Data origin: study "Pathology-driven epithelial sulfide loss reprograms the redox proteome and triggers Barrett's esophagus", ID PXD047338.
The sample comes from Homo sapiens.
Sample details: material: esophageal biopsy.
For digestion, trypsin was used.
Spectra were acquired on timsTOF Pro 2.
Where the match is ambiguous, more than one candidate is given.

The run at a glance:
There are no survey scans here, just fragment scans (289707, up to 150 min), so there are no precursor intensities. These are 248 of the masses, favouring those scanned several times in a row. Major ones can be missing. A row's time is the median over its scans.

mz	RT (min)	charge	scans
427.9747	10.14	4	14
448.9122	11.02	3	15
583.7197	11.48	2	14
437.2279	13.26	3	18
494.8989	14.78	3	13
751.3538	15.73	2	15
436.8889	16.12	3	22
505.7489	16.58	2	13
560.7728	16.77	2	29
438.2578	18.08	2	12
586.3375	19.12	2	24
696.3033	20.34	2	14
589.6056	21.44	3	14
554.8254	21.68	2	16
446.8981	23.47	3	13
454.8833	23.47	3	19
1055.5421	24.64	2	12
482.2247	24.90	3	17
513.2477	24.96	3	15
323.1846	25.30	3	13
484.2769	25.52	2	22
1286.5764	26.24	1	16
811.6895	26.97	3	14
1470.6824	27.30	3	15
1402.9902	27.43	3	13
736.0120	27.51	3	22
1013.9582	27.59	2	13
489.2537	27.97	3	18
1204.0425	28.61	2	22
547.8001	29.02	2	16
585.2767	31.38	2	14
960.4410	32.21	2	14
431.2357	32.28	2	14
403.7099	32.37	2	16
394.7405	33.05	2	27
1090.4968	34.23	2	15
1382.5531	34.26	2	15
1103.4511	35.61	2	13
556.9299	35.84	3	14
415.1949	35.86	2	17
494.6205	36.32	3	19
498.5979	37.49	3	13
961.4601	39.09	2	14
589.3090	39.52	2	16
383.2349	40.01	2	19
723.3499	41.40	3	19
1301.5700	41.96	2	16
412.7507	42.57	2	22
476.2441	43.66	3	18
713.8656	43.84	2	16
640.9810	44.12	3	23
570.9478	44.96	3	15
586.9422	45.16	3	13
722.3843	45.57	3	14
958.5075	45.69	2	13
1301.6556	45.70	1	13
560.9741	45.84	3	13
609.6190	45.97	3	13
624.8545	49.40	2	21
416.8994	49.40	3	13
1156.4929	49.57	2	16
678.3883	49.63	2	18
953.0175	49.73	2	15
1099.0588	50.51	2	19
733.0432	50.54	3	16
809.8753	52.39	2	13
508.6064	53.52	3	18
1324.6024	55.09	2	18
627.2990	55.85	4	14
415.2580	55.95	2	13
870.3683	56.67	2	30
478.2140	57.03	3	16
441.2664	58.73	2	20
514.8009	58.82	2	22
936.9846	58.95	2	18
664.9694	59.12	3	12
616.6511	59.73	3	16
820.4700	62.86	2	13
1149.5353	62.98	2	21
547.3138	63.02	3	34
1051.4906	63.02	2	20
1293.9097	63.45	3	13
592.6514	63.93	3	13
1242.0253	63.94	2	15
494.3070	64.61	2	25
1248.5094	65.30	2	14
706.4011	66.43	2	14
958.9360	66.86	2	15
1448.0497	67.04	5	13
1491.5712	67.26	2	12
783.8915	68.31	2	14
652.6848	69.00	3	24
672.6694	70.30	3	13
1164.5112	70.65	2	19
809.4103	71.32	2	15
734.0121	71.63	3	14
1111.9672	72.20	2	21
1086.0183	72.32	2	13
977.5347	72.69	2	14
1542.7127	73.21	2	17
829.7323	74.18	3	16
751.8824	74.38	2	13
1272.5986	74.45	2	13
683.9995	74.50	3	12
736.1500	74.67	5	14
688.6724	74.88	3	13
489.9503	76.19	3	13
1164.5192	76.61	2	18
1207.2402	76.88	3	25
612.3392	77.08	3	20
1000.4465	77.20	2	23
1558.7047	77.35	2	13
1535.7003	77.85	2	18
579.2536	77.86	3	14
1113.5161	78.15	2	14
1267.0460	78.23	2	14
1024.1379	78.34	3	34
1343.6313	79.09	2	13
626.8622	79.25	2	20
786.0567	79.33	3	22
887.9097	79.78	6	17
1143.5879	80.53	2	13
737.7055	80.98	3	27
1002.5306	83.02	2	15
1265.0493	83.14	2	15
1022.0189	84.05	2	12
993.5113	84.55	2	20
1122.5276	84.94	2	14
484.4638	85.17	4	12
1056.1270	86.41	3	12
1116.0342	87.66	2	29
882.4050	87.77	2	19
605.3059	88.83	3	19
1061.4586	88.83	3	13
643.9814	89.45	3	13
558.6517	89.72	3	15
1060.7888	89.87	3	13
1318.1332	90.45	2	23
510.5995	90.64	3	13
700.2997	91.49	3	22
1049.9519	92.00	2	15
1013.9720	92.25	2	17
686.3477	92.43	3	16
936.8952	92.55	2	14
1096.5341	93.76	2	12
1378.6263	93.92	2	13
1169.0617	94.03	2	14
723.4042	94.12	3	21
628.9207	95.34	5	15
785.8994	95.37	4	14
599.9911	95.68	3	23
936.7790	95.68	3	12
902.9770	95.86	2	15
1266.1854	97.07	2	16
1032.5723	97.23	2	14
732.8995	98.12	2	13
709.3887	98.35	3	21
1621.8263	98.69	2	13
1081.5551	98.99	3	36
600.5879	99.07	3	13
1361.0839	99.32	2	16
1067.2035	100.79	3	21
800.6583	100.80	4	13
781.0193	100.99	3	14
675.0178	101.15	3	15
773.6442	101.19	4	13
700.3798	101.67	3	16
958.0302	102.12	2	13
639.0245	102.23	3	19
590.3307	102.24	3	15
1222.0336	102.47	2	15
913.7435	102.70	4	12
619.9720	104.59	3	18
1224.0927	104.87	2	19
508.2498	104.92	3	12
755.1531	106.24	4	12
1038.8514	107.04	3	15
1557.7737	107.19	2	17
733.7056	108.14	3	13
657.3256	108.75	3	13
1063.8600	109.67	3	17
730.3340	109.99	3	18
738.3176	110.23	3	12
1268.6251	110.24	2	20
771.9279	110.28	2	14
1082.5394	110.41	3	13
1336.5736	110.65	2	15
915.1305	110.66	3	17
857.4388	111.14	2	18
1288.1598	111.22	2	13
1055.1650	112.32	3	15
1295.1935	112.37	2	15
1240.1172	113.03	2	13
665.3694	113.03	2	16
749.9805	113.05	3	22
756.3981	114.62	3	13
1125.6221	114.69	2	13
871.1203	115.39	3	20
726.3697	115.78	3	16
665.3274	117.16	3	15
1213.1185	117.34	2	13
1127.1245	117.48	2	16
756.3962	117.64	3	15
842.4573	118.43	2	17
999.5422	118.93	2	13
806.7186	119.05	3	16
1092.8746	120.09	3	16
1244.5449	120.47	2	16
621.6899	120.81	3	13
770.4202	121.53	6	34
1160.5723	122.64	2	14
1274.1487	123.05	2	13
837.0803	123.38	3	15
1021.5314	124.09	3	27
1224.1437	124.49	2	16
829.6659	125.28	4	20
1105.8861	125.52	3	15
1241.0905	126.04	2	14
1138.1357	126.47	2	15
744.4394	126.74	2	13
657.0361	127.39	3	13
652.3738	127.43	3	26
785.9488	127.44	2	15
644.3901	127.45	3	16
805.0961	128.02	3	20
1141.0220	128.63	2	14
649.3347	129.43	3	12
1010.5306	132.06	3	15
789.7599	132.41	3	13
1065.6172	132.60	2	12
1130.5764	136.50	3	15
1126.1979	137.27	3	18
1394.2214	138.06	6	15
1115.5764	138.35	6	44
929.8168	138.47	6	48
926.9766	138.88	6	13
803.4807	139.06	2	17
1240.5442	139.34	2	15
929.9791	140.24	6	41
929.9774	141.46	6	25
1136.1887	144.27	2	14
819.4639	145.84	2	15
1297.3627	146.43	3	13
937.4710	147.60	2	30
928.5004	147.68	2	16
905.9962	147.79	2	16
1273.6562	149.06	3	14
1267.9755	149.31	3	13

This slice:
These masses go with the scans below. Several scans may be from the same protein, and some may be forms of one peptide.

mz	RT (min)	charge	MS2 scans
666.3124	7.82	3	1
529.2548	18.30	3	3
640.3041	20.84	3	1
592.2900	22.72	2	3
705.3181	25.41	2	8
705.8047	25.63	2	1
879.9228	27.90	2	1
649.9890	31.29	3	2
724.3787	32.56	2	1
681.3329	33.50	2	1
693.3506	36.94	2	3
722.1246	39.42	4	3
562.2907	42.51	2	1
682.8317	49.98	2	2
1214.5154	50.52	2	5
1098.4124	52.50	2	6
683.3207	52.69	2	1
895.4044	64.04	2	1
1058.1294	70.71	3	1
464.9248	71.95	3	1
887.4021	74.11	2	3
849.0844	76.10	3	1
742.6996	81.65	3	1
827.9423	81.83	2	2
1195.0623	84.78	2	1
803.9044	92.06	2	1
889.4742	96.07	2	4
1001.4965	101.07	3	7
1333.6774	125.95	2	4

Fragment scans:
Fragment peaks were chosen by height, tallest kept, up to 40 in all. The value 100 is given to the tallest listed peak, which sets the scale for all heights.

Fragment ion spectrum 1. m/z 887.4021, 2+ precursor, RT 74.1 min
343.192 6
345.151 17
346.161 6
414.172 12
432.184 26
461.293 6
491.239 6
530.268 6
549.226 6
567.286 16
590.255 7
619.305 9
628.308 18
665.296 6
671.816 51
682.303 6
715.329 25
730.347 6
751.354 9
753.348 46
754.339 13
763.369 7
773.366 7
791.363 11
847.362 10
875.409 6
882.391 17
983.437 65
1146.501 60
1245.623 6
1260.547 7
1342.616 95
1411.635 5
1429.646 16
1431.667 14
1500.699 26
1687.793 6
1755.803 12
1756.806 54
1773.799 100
Best candidate: SWASPVYTEADGTFSR (high, 99%)
Source protein: a variant or close relative of LIM domain only protein 7 (LMO7, Q8WWI1)
Explained peaks: 567.286 (y5), 682.303 (y6), 753.348 (y7), 882.391 (y8), 983.437 (y9), 1146.501 (y10), 1342.616 (y12), 671.816 (y12(2+)), 1429.646 (y13), 715.329 (y13(2+)), 1500.699 (y14), 345.151 (b3), 432.184 (b4), 628.308 (b6), 791.363 (b7), 665.296 (y6-NH3), 1411.635 (y13-H2O), 414.172 (b4-H2O), 773.366 (b7-H2O), 763.369 (a7), 1773.799 (parent)

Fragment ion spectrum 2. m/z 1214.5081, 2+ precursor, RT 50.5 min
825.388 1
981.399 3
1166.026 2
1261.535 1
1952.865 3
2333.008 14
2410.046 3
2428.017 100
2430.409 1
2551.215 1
Best candidate: TEEDPEGAM(ox)SVVSVETSDDGTTR (low, 50%); or TEEDP(ox)EGAMSVVSVETSDDGTTR (very low, 5%)
Too few site-determining ions to place the modification firmly.
Source protein: Catenin delta-1 (CTNND1, O60716), if the peptide is right
Explained peaks (best match): 981.399 (y9), 1261.535 (b12), 2428.017 (parent)

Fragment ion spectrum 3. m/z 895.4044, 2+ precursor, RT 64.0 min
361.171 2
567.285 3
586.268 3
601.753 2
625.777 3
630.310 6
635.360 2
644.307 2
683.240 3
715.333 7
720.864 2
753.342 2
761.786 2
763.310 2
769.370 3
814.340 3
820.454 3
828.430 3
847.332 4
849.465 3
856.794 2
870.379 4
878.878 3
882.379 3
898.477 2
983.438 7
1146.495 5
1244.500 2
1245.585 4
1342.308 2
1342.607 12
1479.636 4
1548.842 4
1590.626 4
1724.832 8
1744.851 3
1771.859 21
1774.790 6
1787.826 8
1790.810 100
Against scan 1, this peptide measures about 16.00 Da heavier. Shared peaks include scan 1's y5, y7, y8, y9, y10, y12 and y13(2+). Moved by the same mass: that scan's b6 to 644.307.
Best candidate: SW(ox)ASPVYTEADGTFSR (medium, 70%)
Source protein: a variant or close relative of LIM domain only protein 7 (LMO7, Q8WWI1), if the peptide is right
Explained peaks: 567.285 (y5), 753.342 (y7), 882.379 (y8), 983.438 (y9), 1146.495 (y10), 1245.585 (y11), 1342.607 (y12), 715.333 (y13(2+)), 644.307 (b6)

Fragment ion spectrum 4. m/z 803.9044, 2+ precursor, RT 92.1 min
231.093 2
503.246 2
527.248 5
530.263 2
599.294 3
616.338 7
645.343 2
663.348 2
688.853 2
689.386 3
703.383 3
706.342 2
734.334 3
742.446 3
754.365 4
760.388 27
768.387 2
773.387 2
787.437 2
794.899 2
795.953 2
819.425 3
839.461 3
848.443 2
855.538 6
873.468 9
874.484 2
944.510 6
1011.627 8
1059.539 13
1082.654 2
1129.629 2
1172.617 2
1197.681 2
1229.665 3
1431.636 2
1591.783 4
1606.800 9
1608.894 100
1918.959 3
Best candidate: TEFGLDALGSGGDVIR (high, 99%)
Source protein: Collagen alpha-1(VII) chain (COL7A1, Q02388)
Explained peaks: 616.338 (y6), 703.383 (y7), 760.388 (y8), 873.468 (y9), 944.510 (y10), 1059.539 (y11), 1172.617 (y12), 1229.665 (y13), 688.853 (y14(2+)), 231.093 (b2), 734.334 (b7), 530.263 (b5-H2O), 794.899 (parent-H2O(2+)), 1606.800 (parent)

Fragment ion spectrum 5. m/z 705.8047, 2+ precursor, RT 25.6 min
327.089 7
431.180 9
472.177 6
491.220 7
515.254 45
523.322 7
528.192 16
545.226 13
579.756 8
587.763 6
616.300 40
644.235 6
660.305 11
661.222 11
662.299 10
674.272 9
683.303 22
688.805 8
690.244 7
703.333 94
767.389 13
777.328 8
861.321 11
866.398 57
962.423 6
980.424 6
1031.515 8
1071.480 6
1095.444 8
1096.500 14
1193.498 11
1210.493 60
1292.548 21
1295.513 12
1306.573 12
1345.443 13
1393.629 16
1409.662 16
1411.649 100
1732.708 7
Best candidate: SLDN(deam)NYSTPNER (fairly high, 85%); or SLDNN(deam)YSTPNER (very low, 10%)
Too few site-determining ions to place the modification firmly.
Source protein: Catenin delta-1 (CTNND1, O60716)
Explained peaks (best match): 515.254 (y4), 616.300 (y5), 703.333 (y6), 866.398 (y7), 980.424 (y8), 1210.493 (y10), 662.299 (y11(2+)), 431.180 (b4), 545.226 (b5), 962.423 (y8-H2O), 1306.573 (y11-NH3), 528.192 (b5-NH3)

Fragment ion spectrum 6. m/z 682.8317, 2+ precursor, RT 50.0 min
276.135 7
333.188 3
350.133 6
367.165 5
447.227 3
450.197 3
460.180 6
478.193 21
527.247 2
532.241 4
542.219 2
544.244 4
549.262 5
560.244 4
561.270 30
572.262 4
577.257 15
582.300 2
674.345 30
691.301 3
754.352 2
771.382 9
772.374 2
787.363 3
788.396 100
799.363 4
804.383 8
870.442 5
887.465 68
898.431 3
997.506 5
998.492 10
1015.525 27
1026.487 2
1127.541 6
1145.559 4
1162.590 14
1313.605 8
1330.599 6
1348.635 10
Best candidate: SDFQVNLNNASR (high, 99%)
Source protein: Catenin delta-1 (CTNND1, O60716)
Explained peaks: 333.188 (y3), 447.227 (y4), 561.270 (y5), 788.396 (y7), 887.465 (y8), 1015.525 (y9), 1162.590 (y10), 350.133 (b3), 478.193 (b4), 577.257 (b5), 691.301 (b6), 804.383 (b7), 544.244 (y5-NH3), 870.442 (y8-NH3), 997.506 (y9-H2O), 998.492 (y9-NH3), 1145.559 (y10-NH3), 460.180 (b4-H2O), 787.363 (b7-NH3), 450.197 (a4), 549.262 (a5), 276.135 (int(FQ))

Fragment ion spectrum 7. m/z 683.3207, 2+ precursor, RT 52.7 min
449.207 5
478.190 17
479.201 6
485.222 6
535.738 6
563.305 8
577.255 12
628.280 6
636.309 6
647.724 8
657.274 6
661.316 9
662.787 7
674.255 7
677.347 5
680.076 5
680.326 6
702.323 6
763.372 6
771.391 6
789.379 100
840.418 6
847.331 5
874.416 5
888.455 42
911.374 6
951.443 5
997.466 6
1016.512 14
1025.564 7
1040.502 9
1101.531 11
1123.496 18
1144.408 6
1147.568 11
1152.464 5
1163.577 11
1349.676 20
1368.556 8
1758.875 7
Best candidate: SDFQVNLNN(deam)ASR (very low, 35%); or SDFQVNLN(deam)NASR (very low, 25%); or SDFQVN(deam)LNNASR (very low, 20%)
Too few site-determining ions to place the modification firmly.
Source protein: Catenin delta-1 (CTNND1, O60716), if the peptide is right
Explained peaks (best match): 789.379 (y7), 888.455 (y8), 1016.512 (y9), 1163.577 (y10), 478.190 (b4), 577.255 (b5)

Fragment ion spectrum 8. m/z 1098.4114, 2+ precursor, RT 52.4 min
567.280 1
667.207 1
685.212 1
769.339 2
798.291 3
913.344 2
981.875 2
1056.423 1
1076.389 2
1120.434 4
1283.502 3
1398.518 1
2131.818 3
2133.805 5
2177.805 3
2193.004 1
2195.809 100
Best candidate: SM(ox)GYDDLDYGMM(diox)SDYGTAR (very low, 20%); or SM(ox)GYDDLDYGM(diox)MSDYGTAR (very low, 20%)
Too few site-determining ions to place the modification firmly.
Source protein: Catenin delta-1 (CTNND1, O60716), if the peptide is right
Explained peaks (best match): 567.280 (y5), 769.339 (y7), 1120.434 (y10), 1283.502 (y11), 1398.518 (y12), 685.212 (b6), 798.291 (b7), 1076.389 (b9), 667.207 (b6-H2O), 2195.809 (parent)

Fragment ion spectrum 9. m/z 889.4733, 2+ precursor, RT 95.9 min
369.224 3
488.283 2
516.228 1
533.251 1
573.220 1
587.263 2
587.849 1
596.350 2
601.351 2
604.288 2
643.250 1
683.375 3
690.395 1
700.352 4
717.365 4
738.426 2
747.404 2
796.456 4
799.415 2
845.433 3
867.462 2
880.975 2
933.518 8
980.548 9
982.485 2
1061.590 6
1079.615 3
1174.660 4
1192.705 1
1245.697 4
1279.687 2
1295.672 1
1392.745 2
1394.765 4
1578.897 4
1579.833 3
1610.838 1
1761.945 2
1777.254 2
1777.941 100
Best candidate: AQWFAIQHISLNPPR (high, 99%)
Source protein: Eosinophil cationic protein (RNASE3, P12724)
Explained peaks: 369.224 (y3), 596.350 (y5), 683.375 (y6), 796.456 (y7), 933.518 (y8), 1061.590 (y9), 1174.660 (y10), 587.849 (y10(2+)), 1245.697 (y11), 533.251 (b4), 604.288 (b5), 717.365 (b6), 845.433 (b7), 982.485 (b8), 1295.672 (b11), 516.228 (b4-NH3), 587.263 (b5-NH3), 700.352 (b6-NH3), 880.975 (parent-NH3(2+)), 1777.941 (parent)
Probable second peptide in the scan: GLDVDSLVIEHIQVNK, charge 2, m/z 889.97; its peaks: 488.283 (y4), 738.426 (y6), 799.415 (b8), 867.462 (y7), 980.548 (y8), 1079.615 (y9), 1192.705 (y10), 1394.765 (y12)

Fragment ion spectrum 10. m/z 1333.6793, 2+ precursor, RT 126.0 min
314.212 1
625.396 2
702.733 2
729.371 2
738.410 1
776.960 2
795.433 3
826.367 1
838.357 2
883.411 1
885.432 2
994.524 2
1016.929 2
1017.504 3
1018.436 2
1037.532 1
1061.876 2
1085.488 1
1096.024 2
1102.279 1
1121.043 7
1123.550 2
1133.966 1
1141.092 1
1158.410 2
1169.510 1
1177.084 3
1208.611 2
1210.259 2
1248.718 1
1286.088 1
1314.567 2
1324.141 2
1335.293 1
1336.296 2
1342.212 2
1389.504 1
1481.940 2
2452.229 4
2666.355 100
Best candidate: TLVLPGSQTAFDLDDVQAGLSYTVR (fairly high, 90%)
Source protein: Collagen alpha-1(VII) chain (COL7A1, Q02388)
Explained peaks: 738.410 (y6), 795.433 (y7), 994.524 (y9), 1208.611 (y11), 885.432 (y16(2+)), 1177.084 (y22(2+)), 2452.229 (y23), 314.212 (b3), 2666.355 (parent)

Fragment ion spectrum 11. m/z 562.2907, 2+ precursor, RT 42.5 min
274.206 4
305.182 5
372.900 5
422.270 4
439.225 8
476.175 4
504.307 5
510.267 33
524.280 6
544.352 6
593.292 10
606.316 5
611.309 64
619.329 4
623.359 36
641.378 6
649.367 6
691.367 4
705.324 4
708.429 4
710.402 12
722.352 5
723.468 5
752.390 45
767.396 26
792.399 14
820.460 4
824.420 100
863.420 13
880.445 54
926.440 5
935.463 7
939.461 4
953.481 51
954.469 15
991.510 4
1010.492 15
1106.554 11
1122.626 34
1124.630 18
Best candidate: GLEGGVSYSVR (high, 99%)
Source protein: Collagen alpha-1(VII) chain (COL7A1, Q02388)
Explained peaks: 524.280 (y4), 611.309 (y5), 767.396 (y7), 824.420 (y8), 593.292 (y5-H2O), 935.463 (y9-H2O)
Probable second peptide in the scan: LEQEIATYR, charge 2, m/z 561.79; its peaks: 439.225 (y3), 510.267 (y4), 752.390 (y6), 880.445 (y7)

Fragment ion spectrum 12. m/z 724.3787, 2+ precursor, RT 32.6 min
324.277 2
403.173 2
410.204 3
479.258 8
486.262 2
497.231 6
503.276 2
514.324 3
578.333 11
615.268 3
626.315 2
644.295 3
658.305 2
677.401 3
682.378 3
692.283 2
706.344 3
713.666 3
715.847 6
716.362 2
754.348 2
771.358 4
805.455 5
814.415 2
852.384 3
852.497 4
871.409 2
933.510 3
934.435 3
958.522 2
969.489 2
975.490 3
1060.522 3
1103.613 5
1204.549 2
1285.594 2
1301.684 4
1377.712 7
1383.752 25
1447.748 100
Best candidate: AGSEGLQQVVGM(ox)KK (fairly high, 90%)
Source protein: Immunity-related GTPase family Q protein (IRGQ, Q8WZA9)
Explained peaks: 479.258 (y4), 578.333 (y5), 677.401 (y6), 805.455 (y7), 933.510 (y8), 1103.613 (y10), 771.358 (b8), 969.489 (b10), 1301.684 (y12-H2O), 497.231 (b6-H2O), 1447.748 (parent)

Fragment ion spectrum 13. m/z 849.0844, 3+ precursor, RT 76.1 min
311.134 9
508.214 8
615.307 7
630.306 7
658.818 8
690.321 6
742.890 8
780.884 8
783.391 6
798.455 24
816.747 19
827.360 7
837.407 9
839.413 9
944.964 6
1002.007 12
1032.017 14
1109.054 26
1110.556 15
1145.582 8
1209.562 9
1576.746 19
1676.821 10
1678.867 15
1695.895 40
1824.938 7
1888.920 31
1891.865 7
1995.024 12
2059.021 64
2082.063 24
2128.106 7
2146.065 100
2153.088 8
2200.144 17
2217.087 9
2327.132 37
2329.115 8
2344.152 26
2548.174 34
Best candidate: EAQASGLNVVM(ox)LGM(ox)AGADPEQLRR (fairly high, 90%)
Source protein: Collagen alpha-1(VII) chain (COL7A1, Q02388)
Explained peaks: 798.455 (y6), 630.306 (y11(2+)), 658.818 (y12(2+)), 1576.746 (y14), 1888.920 (y17), 944.964 (y17(2+)), 2059.021 (y19), 2146.065 (y20), 2217.087 (y21), 1109.054 (y21(2+)), 1995.024 (y19-CH4SO), 2082.063 (y20-CH4SO), 2153.088 (y21-CH4SO), 2327.132 (y22-H2O), 311.134 (b3-H2O)

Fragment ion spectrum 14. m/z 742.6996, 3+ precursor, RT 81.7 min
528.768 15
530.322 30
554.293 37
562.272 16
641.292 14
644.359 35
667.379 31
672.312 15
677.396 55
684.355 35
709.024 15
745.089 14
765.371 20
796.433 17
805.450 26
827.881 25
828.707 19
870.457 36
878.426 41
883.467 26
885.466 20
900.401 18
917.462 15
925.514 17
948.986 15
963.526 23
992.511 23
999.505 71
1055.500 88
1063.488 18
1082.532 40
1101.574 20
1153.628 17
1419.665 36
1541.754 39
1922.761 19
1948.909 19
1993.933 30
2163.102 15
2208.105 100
Best candidate: KN(deam)GQLAASVETAGDSELFLM(ox)K (medium, 80%)
Source protein: Fascin (FSCN1, Q16658), if the peptide is right
Explained peaks: 554.293 (y4), 667.379 (y5), 796.433 (y6), 883.467 (y7), 1055.500 (y9), 684.355 (b7), 870.457 (b9), 999.505 (b10), 672.312 (b14(2+)), 1082.532 (b11-H2O), 827.881 (b17-H2O(2+))

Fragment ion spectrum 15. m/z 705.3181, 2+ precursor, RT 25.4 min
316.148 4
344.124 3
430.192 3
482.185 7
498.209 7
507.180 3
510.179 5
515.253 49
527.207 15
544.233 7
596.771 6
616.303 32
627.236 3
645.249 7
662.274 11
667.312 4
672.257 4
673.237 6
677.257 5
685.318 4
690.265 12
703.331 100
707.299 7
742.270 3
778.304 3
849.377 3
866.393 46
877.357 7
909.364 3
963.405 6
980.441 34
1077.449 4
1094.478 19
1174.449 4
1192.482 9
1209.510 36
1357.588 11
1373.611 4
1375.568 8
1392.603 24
Relative to scan 5, the neutral mass is about 0.97 Da lighter. The peaks in common include scan 5's y4, y5, y6, y7 and y8. Moved by the same mass: scan 5's y10 to 1209.510.
Best candidate: SLDNNYSTPNER (high, 99%)
Source protein: Catenin delta-1 (CTNND1, O60716)
Explained peaks: 515.253 (y4), 616.303 (y5), 703.331 (y6), 866.393 (y7), 980.441 (y8), 1094.478 (y9), 1209.510 (y10), 316.148 (b3), 430.192 (b4), 544.233 (b5), 707.299 (b6), 685.318 (y6-H2O), 849.377 (y7-NH3), 963.405 (y8-NH3), 1077.449 (y9-NH3), 1192.482 (y10-NH3), 527.207 (b5-NH3), 690.265 (b6-NH3), 877.357 (b8-H2O), 507.180 (int(DNNY))

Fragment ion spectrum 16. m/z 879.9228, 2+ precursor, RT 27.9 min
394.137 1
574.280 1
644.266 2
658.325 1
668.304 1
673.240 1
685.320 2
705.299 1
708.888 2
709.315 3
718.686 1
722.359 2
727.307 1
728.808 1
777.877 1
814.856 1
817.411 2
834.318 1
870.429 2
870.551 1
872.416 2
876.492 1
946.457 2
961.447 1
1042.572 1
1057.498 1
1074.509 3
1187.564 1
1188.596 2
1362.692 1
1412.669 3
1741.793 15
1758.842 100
Best candidate: WEQQLQEEQEQKR (fairly high, 90%)
Source protein: LIM domain only protein 7 (LMO7, Q8WWI1)
Explained peaks: 817.411 (y6), 946.457 (y7), 1074.509 (y8), 658.325 (y10(2+)), 722.359 (y11(2+)), 685.320 (b5), 1057.498 (y8-NH3), 777.877 (y12-H2O(2+)), 668.304 (b5-NH3)

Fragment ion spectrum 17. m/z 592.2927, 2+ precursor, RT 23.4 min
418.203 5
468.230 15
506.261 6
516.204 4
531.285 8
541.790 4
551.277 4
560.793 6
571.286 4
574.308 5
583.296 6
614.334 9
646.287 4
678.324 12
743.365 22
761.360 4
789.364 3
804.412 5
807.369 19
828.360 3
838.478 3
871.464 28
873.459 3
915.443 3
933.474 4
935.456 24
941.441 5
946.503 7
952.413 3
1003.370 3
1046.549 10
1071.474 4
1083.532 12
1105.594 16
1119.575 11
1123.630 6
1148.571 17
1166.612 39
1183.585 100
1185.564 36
Best candidate: TFKEM(ox)LQDR (high, 99%)
Source protein: LIM domain only protein 7 (LMO7, Q8WWI1)
Explained peaks: 418.203 (y3), 531.285 (y4), 678.324 (y5), 807.369 (y6), 935.456 (y7), 468.230 (y7(2+)), 506.261 (b4), 743.365 (y6-CH4SO), 789.364 (y6-H2O), 871.464 (y7-CH4SO), 583.296 (parent-H2O(2+))

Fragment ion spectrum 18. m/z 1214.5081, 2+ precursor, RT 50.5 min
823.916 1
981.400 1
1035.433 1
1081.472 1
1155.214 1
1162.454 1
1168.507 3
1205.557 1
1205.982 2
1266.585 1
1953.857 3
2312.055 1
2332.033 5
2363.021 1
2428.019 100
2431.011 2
Best candidate: TEEDPEGAM(ox)SVVSVETSDDGTTR (low, 55%); or TEEDP(ox)EGAMSVVSVETSDDGTTR (very low, 5%)
Too few site-determining ions to place the modification firmly.
Source protein: Catenin delta-1 (CTNND1, O60716), if the peptide is right
Explained peaks (best match): 981.400 (y9), 1266.585 (y12), 1953.857 (y19), 1162.454 (b11), 1205.982 (parent-NH3(2+)), 2428.019 (parent)

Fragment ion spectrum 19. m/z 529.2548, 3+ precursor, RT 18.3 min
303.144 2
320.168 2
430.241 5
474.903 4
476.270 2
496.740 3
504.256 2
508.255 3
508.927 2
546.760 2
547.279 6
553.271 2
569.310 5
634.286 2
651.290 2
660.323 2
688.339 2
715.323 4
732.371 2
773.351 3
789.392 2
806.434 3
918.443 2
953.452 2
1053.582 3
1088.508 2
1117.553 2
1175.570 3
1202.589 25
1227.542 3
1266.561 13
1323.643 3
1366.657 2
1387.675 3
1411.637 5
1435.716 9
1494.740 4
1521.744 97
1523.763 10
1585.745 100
Best candidate: YRPSM(ox)EGYRAPSR (fairly high, 90%)
Source protein: Catenin delta-1 (CTNND1, O60716)
Explained peaks: 430.241 (y4), 806.434 (y7), 474.903 (y12(3+)), 320.168 (b2), 504.256 (b4), 651.290 (b5), 1227.542 (b10), 1411.637 (b12), 569.310 (y5-NH3), 732.371 (y6-NH3), 789.392 (y7-NH3), 918.443 (y8-NH3), 1202.589 (y11-CH4SO), 303.144 (b2-NH3), 773.351 (b7-CH4SO), 1585.745 (parent)

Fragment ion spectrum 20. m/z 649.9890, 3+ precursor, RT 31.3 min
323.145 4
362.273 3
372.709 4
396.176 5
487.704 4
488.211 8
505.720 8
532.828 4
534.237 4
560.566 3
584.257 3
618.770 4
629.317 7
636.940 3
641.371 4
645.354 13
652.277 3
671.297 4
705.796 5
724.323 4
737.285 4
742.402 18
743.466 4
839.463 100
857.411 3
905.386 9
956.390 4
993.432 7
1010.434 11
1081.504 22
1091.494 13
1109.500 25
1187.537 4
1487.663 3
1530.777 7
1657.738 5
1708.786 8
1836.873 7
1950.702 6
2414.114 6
Best candidate: AYM(ox)RNPSSSVPPPSAGSVK (fairly high, 90%)
Source protein: LIM domain only protein 7 (LMO7, Q8WWI1)
Explained peaks: 645.354 (y7), 742.402 (y8), 839.463 (y9), 652.277 (b5), 1010.434 (b9), 505.720 (b9(2+)), 1109.500 (b10), 905.386 (b8-H2O), 1091.494 (b10-H2O), 1081.504 (a10)

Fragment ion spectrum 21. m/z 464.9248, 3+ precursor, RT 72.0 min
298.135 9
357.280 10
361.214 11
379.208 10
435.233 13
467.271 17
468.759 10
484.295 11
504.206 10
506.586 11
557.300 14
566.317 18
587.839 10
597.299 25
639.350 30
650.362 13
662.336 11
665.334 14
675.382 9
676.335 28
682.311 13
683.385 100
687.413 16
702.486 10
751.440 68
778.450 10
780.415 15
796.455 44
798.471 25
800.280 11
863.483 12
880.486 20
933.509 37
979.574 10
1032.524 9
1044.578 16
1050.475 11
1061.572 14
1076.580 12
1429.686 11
Relative to scan 9, the neutral mass is about 385.18 Da lighter. Shared peaks include that scan's y6, y7, y8, y9 and y10(2+).
Best candidate: FAIQHISLNPPR (low, 55%)
Source protein: Eosinophil cationic protein (RNASE3, P12724), if the peptide is right
Explained peaks: 683.385 (y6), 796.455 (y7), 933.509 (y8), 467.271 (y8(2+)), 1061.572 (y9), 587.839 (y10(2+)), 778.450 (y7-H2O), 1044.578 (y9-NH3), 780.415 (b7-NH3), 379.208 (int(IQH))

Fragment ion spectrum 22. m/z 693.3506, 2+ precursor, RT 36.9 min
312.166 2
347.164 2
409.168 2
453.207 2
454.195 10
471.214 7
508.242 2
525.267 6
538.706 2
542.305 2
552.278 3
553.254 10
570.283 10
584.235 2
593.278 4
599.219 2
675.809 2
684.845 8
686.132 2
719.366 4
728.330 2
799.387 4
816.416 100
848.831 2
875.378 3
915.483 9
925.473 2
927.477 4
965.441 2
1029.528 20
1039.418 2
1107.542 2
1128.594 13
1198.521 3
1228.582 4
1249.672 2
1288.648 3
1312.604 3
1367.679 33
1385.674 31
Best candidate: QEVNVPAGETSVR (fairly high, 90%)
Source protein: Collagen alpha-1(VII) chain (COL7A1, Q02388)
Explained peaks: 719.366 (y7), 816.416 (y8), 915.483 (y9), 1029.528 (y10), 1128.594 (y11), 471.214 (b4), 570.283 (b5), 799.387 (y8-NH3), 453.207 (b4-H2O), 454.195 (b4-NH3), 552.278 (b5-H2O), 553.254 (b5-NH3), 684.845 (parent-NH3(2+))

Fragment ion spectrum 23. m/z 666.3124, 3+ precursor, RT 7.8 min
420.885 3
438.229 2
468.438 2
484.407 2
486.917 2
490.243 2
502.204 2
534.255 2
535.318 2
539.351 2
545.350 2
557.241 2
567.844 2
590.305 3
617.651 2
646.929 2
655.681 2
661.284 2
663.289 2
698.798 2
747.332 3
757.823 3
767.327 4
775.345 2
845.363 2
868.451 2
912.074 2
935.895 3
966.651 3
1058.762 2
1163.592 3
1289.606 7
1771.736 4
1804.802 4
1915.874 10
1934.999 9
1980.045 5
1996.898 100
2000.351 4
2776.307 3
Best candidate: KPDREEIQM(ox)SNM(ox)GSNTK (low, 60%)
Source protein: Catenin delta-1 (CTNND1, O60716), if the peptide is right
Explained peaks: 767.327 (y7), 1771.736 (y15), 868.451 (b7), 1804.802 (y16-CH4SO), 490.243 (b8-NH3(2+)), 1996.898 (parent)

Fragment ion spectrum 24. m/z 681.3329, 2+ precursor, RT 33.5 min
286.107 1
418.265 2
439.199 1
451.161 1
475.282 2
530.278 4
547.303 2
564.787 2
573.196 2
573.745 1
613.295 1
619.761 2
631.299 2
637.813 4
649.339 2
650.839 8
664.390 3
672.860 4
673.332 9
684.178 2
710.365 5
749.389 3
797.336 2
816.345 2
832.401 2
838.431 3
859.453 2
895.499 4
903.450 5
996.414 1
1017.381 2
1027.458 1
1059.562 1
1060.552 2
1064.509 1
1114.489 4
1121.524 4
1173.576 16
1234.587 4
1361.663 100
Best candidate: STDYGKYEGLTK (high, 99%)
Source protein: Exocyst complex component 1 (EXOC1, Q9NV70)
Explained peaks: 418.265 (y4), 547.303 (y5), 710.365 (y6), 895.499 (y8), 1173.576 (y10), 637.813 (y11(2+)), 1114.489 (b10), 530.278 (y5-NH3), 286.107 (b3-H2O), 797.336 (b7-H2O)

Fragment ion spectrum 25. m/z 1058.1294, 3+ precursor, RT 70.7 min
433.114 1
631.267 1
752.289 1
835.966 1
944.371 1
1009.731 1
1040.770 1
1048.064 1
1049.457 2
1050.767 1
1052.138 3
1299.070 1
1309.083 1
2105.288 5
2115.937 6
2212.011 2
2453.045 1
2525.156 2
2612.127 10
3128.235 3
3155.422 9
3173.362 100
Best candidate: QGM(ox)DLSANQDEETDQETFQLEIDRDTK (low, 60%)
Source protein: Fascin (FSCN1, Q16658), if the peptide is right
Explained peaks: 2212.011 (y18), 2525.156 (y21), 2612.127 (y22), 944.371 (b9-NH3), 1052.138 (parent-H2O(3+))

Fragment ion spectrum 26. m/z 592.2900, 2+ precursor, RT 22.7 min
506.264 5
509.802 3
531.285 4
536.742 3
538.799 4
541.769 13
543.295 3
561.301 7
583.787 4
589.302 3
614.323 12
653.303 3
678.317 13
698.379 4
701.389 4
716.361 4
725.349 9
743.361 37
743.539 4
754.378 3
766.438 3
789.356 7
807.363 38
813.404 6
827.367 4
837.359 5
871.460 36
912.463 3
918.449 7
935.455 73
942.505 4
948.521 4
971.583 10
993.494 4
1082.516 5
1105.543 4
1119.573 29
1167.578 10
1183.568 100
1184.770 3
Same precursor as scan 17. Recurring here: that scan's b4, y4, y5, y6 and y7.
Best candidate: TFKEM(ox)LQDR (high, 99%)
Source protein: LIM domain only protein 7 (LMO7, Q8WWI1)
Explained peaks: 531.285 (y4), 678.317 (y5), 807.363 (y6), 935.455 (y7), 1082.516 (y8), 541.769 (y8(2+)), 506.264 (b4), 653.303 (b5), 614.323 (y5-CH4SO), 743.361 (y6-CH4SO), 789.356 (y6-H2O), 871.460 (y7-CH4SO), 918.449 (y7-NH3), 583.787 (parent-NH3(2+)), 1183.568 (parent)

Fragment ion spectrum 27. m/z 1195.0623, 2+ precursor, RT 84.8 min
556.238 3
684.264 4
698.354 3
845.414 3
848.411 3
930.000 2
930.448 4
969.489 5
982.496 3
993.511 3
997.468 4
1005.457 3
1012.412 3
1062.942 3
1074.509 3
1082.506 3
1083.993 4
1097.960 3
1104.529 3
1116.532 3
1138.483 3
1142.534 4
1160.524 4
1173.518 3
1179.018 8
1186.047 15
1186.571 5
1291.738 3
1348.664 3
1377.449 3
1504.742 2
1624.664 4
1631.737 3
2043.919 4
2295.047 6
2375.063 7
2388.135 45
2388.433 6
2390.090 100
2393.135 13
Best candidate: EAQASGLNVVM(ox)LGM(ox)AGADPEQLR (low, 60%); or QEAGKEGTAPSENGETKAEEAQK (very low, 10%)
The evidence is split between these peptides.
Source protein: Collagen alpha-1(VII) chain (COL7A1, Q02388), if the peptide is right
Explained peaks (best match): 1160.524 (y11), 969.489 (b10), 1116.532 (b11), 1504.742 (b15), 1142.534 (y11-H2O), 1186.571 (parent-NH3(2+))

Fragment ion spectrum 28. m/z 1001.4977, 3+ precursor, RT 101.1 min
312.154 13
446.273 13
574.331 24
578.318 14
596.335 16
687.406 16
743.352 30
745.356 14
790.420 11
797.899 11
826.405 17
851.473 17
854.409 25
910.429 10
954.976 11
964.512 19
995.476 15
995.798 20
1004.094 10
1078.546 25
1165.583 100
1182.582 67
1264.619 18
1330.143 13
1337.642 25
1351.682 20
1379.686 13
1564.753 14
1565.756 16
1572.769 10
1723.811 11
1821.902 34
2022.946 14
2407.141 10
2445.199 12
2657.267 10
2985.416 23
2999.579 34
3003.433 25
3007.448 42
Best candidate: TVQPVAM(ox)GPDGLPVDASSVSNNYIQTLGR (fairly high, 90%)
Source protein: Catenin delta-1 (CTNND1, O60716)
Explained peaks: 446.273 (y4), 574.331 (y5), 687.406 (y6), 964.512 (y8), 1078.546 (y9), 1165.583 (y10), 1351.682 (y12), 1723.811 (y16), 2407.141 (y23), 1337.642 (y26(2+)), 596.335 (b6), 1182.582 (b12), 1564.753 (b16), 2657.267 (y26-NH3), 312.154 (b3-NH3), 578.318 (b6-H2O), 995.476 (parent-H2O(3+)), 995.798 (parent-NH3(3+)), 1565.756 (b16 isotope)

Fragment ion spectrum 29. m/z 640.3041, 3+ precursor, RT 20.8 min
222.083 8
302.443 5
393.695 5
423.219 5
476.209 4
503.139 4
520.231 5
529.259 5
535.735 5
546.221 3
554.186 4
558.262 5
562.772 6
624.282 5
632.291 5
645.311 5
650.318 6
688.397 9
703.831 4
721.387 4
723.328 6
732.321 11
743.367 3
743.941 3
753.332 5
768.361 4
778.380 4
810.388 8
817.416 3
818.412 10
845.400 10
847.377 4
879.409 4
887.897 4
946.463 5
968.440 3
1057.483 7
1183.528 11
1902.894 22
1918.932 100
Best candidate: KW(diox)EQQLQEEQEQKR (very low, 35%)
Source protein: LIM domain only protein 7 (LMO7, Q8WWI1), if the peptide is right
Explained peaks: 817.416 (y6), 946.463 (y7), 476.209 (b3), 732.321 (b5), 845.400 (b6), 423.219 (b6(2+)), 1057.483 (y8-NH3), 529.259 (y8-NH3(2+)), 778.380 (y12-NH3(2+))

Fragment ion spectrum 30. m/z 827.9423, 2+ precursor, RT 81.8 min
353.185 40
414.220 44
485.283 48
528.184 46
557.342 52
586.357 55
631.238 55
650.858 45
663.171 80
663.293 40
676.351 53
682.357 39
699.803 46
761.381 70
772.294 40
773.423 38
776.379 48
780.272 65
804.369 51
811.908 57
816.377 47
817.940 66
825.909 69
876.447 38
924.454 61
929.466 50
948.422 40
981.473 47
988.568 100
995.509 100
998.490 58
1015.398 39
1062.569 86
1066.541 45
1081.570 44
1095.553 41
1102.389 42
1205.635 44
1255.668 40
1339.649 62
Best candidate: QEVNVPAGETSVRLR (low, 50%)
Source protein: Collagen alpha-1(VII) chain (COL7A1, Q02388), if the peptide is right
Explained peaks: 988.568 (y9), 924.454 (b9)

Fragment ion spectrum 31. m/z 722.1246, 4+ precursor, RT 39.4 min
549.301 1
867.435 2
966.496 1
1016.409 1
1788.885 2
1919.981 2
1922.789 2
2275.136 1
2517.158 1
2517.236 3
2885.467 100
Best candidate: RQPQEEVVHEDQGKKPQDQLVIER (low, 60%)
Source protein: LIM domain only protein 7 (LMO7, Q8WWI1), if the peptide is right
Explained peaks: 549.301 (y9(2+)), 1919.981 (y16), 867.435 (b7), 966.496 (b8), 1788.885 (b15), 2885.467 (parent)

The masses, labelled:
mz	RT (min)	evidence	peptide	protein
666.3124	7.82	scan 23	KPDREEIQM(ox)SNM(ox)GSNTK (uncertain)	CTNND1, if the peptide is right
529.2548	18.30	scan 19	YRPSM(ox)EGYRAPSR	CTNND1
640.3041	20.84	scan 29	KW(diox)EQQLQEEQEQKR (only a guess)	LMO7, if the peptide is right
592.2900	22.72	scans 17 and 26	TFKEM(ox)LQDR	LMO7
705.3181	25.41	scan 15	SLDNNYSTPNER	CTNND1
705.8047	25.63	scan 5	SLDN(deam)NYSTPNER (site uncertain)	CTNND1
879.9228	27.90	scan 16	WEQQLQEEQEQKR	LMO7
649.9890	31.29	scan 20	AYM(ox)RNPSSSVPPPSAGSVK	LMO7
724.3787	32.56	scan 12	AGSEGLQQVVGM(ox)KK	IRGQ
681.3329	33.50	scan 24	STDYGKYEGLTK	EXOC1
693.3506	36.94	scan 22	QEVNVPAGETSVR	COL7A1
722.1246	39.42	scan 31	RQPQEEVVHEDQGKKPQDQLVIER (uncertain)	LMO7, if the peptide is right
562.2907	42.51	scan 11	GLEGGVSYSVR	COL7A1
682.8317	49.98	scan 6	SDFQVNLNNASR	CTNND1
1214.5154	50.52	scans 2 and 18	TEEDPEGAM(ox)SVVSVETSDDGTTR (uncertain)	CTNND1, if the peptide is right
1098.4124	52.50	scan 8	SM(ox)GYDDLDYGMM(diox)SDYGTAR (only a guess)	CTNND1, if the peptide is right
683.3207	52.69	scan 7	SDFQVNLNN(deam)ASR (only a guess)	CTNND1, if the peptide is right
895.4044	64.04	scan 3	SW(ox)ASPVYTEADGTFSR (uncertain)	a variant or close relative of LMO7, if the peptide is right
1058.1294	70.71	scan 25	QGM(ox)DLSANQDEETDQETFQLEIDRDTK (uncertain)	FSCN1, if the peptide is right
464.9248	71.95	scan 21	FAIQHISLNPPR (uncertain)	RNASE3, if the peptide is right
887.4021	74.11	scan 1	SWASPVYTEADGTFSR	a variant or close relative of LMO7
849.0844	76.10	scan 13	EAQASGLNVVM(ox)LGM(ox)AGADPEQLRR	COL7A1
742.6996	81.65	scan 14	KN(deam)GQLAASVETAGDSELFLM(ox)K (uncertain)	FSCN1, if the peptide is right
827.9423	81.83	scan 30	QEVNVPAGETSVRLR (uncertain)	COL7A1, if the peptide is right
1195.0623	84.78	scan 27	EAQASGLNVVM(ox)LGM(ox)AGADPEQLR (uncertain)	COL7A1, if the peptide is right
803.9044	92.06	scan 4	TEFGLDALGSGGDVIR	COL7A1
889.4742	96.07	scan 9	AQWFAIQHISLNPPR	RNASE3
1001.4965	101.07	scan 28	TVQPVAM(ox)GPDGLPVDASSVSNNYIQTLGR	CTNND1
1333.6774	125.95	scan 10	TLVLPGSQTAFDLDDVQAGLSYTVR	COL7A1

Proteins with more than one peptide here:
- Scans 1, 16, 17, 20 and 26: 4 peptides of LIM domain only protein 7 (LMO7, Q8WWI1) or of its close relatives. Scans 3, 29 and 31 may belong here too.
- Scans 4, 10, 11, 13 and 22: 5 peptides of Collagen alpha-1(VII) chain (COL7A1, Q02388). These scans cover residues 90-105, 281-293, 550-574, 833-843 and 1179-1202 of its 2944 residues. Scans 27 and 30 may belong here too.
- Scans 5, 6, 15, 19 and 28: 4 peptides of Catenin delta-1 (CTNND1, O60716). These scans cover residues 152-180, 241-253, 847-858 and 899-910 of its 968 residues. Scans 2, 7, 8, 18 and 23 may belong here too.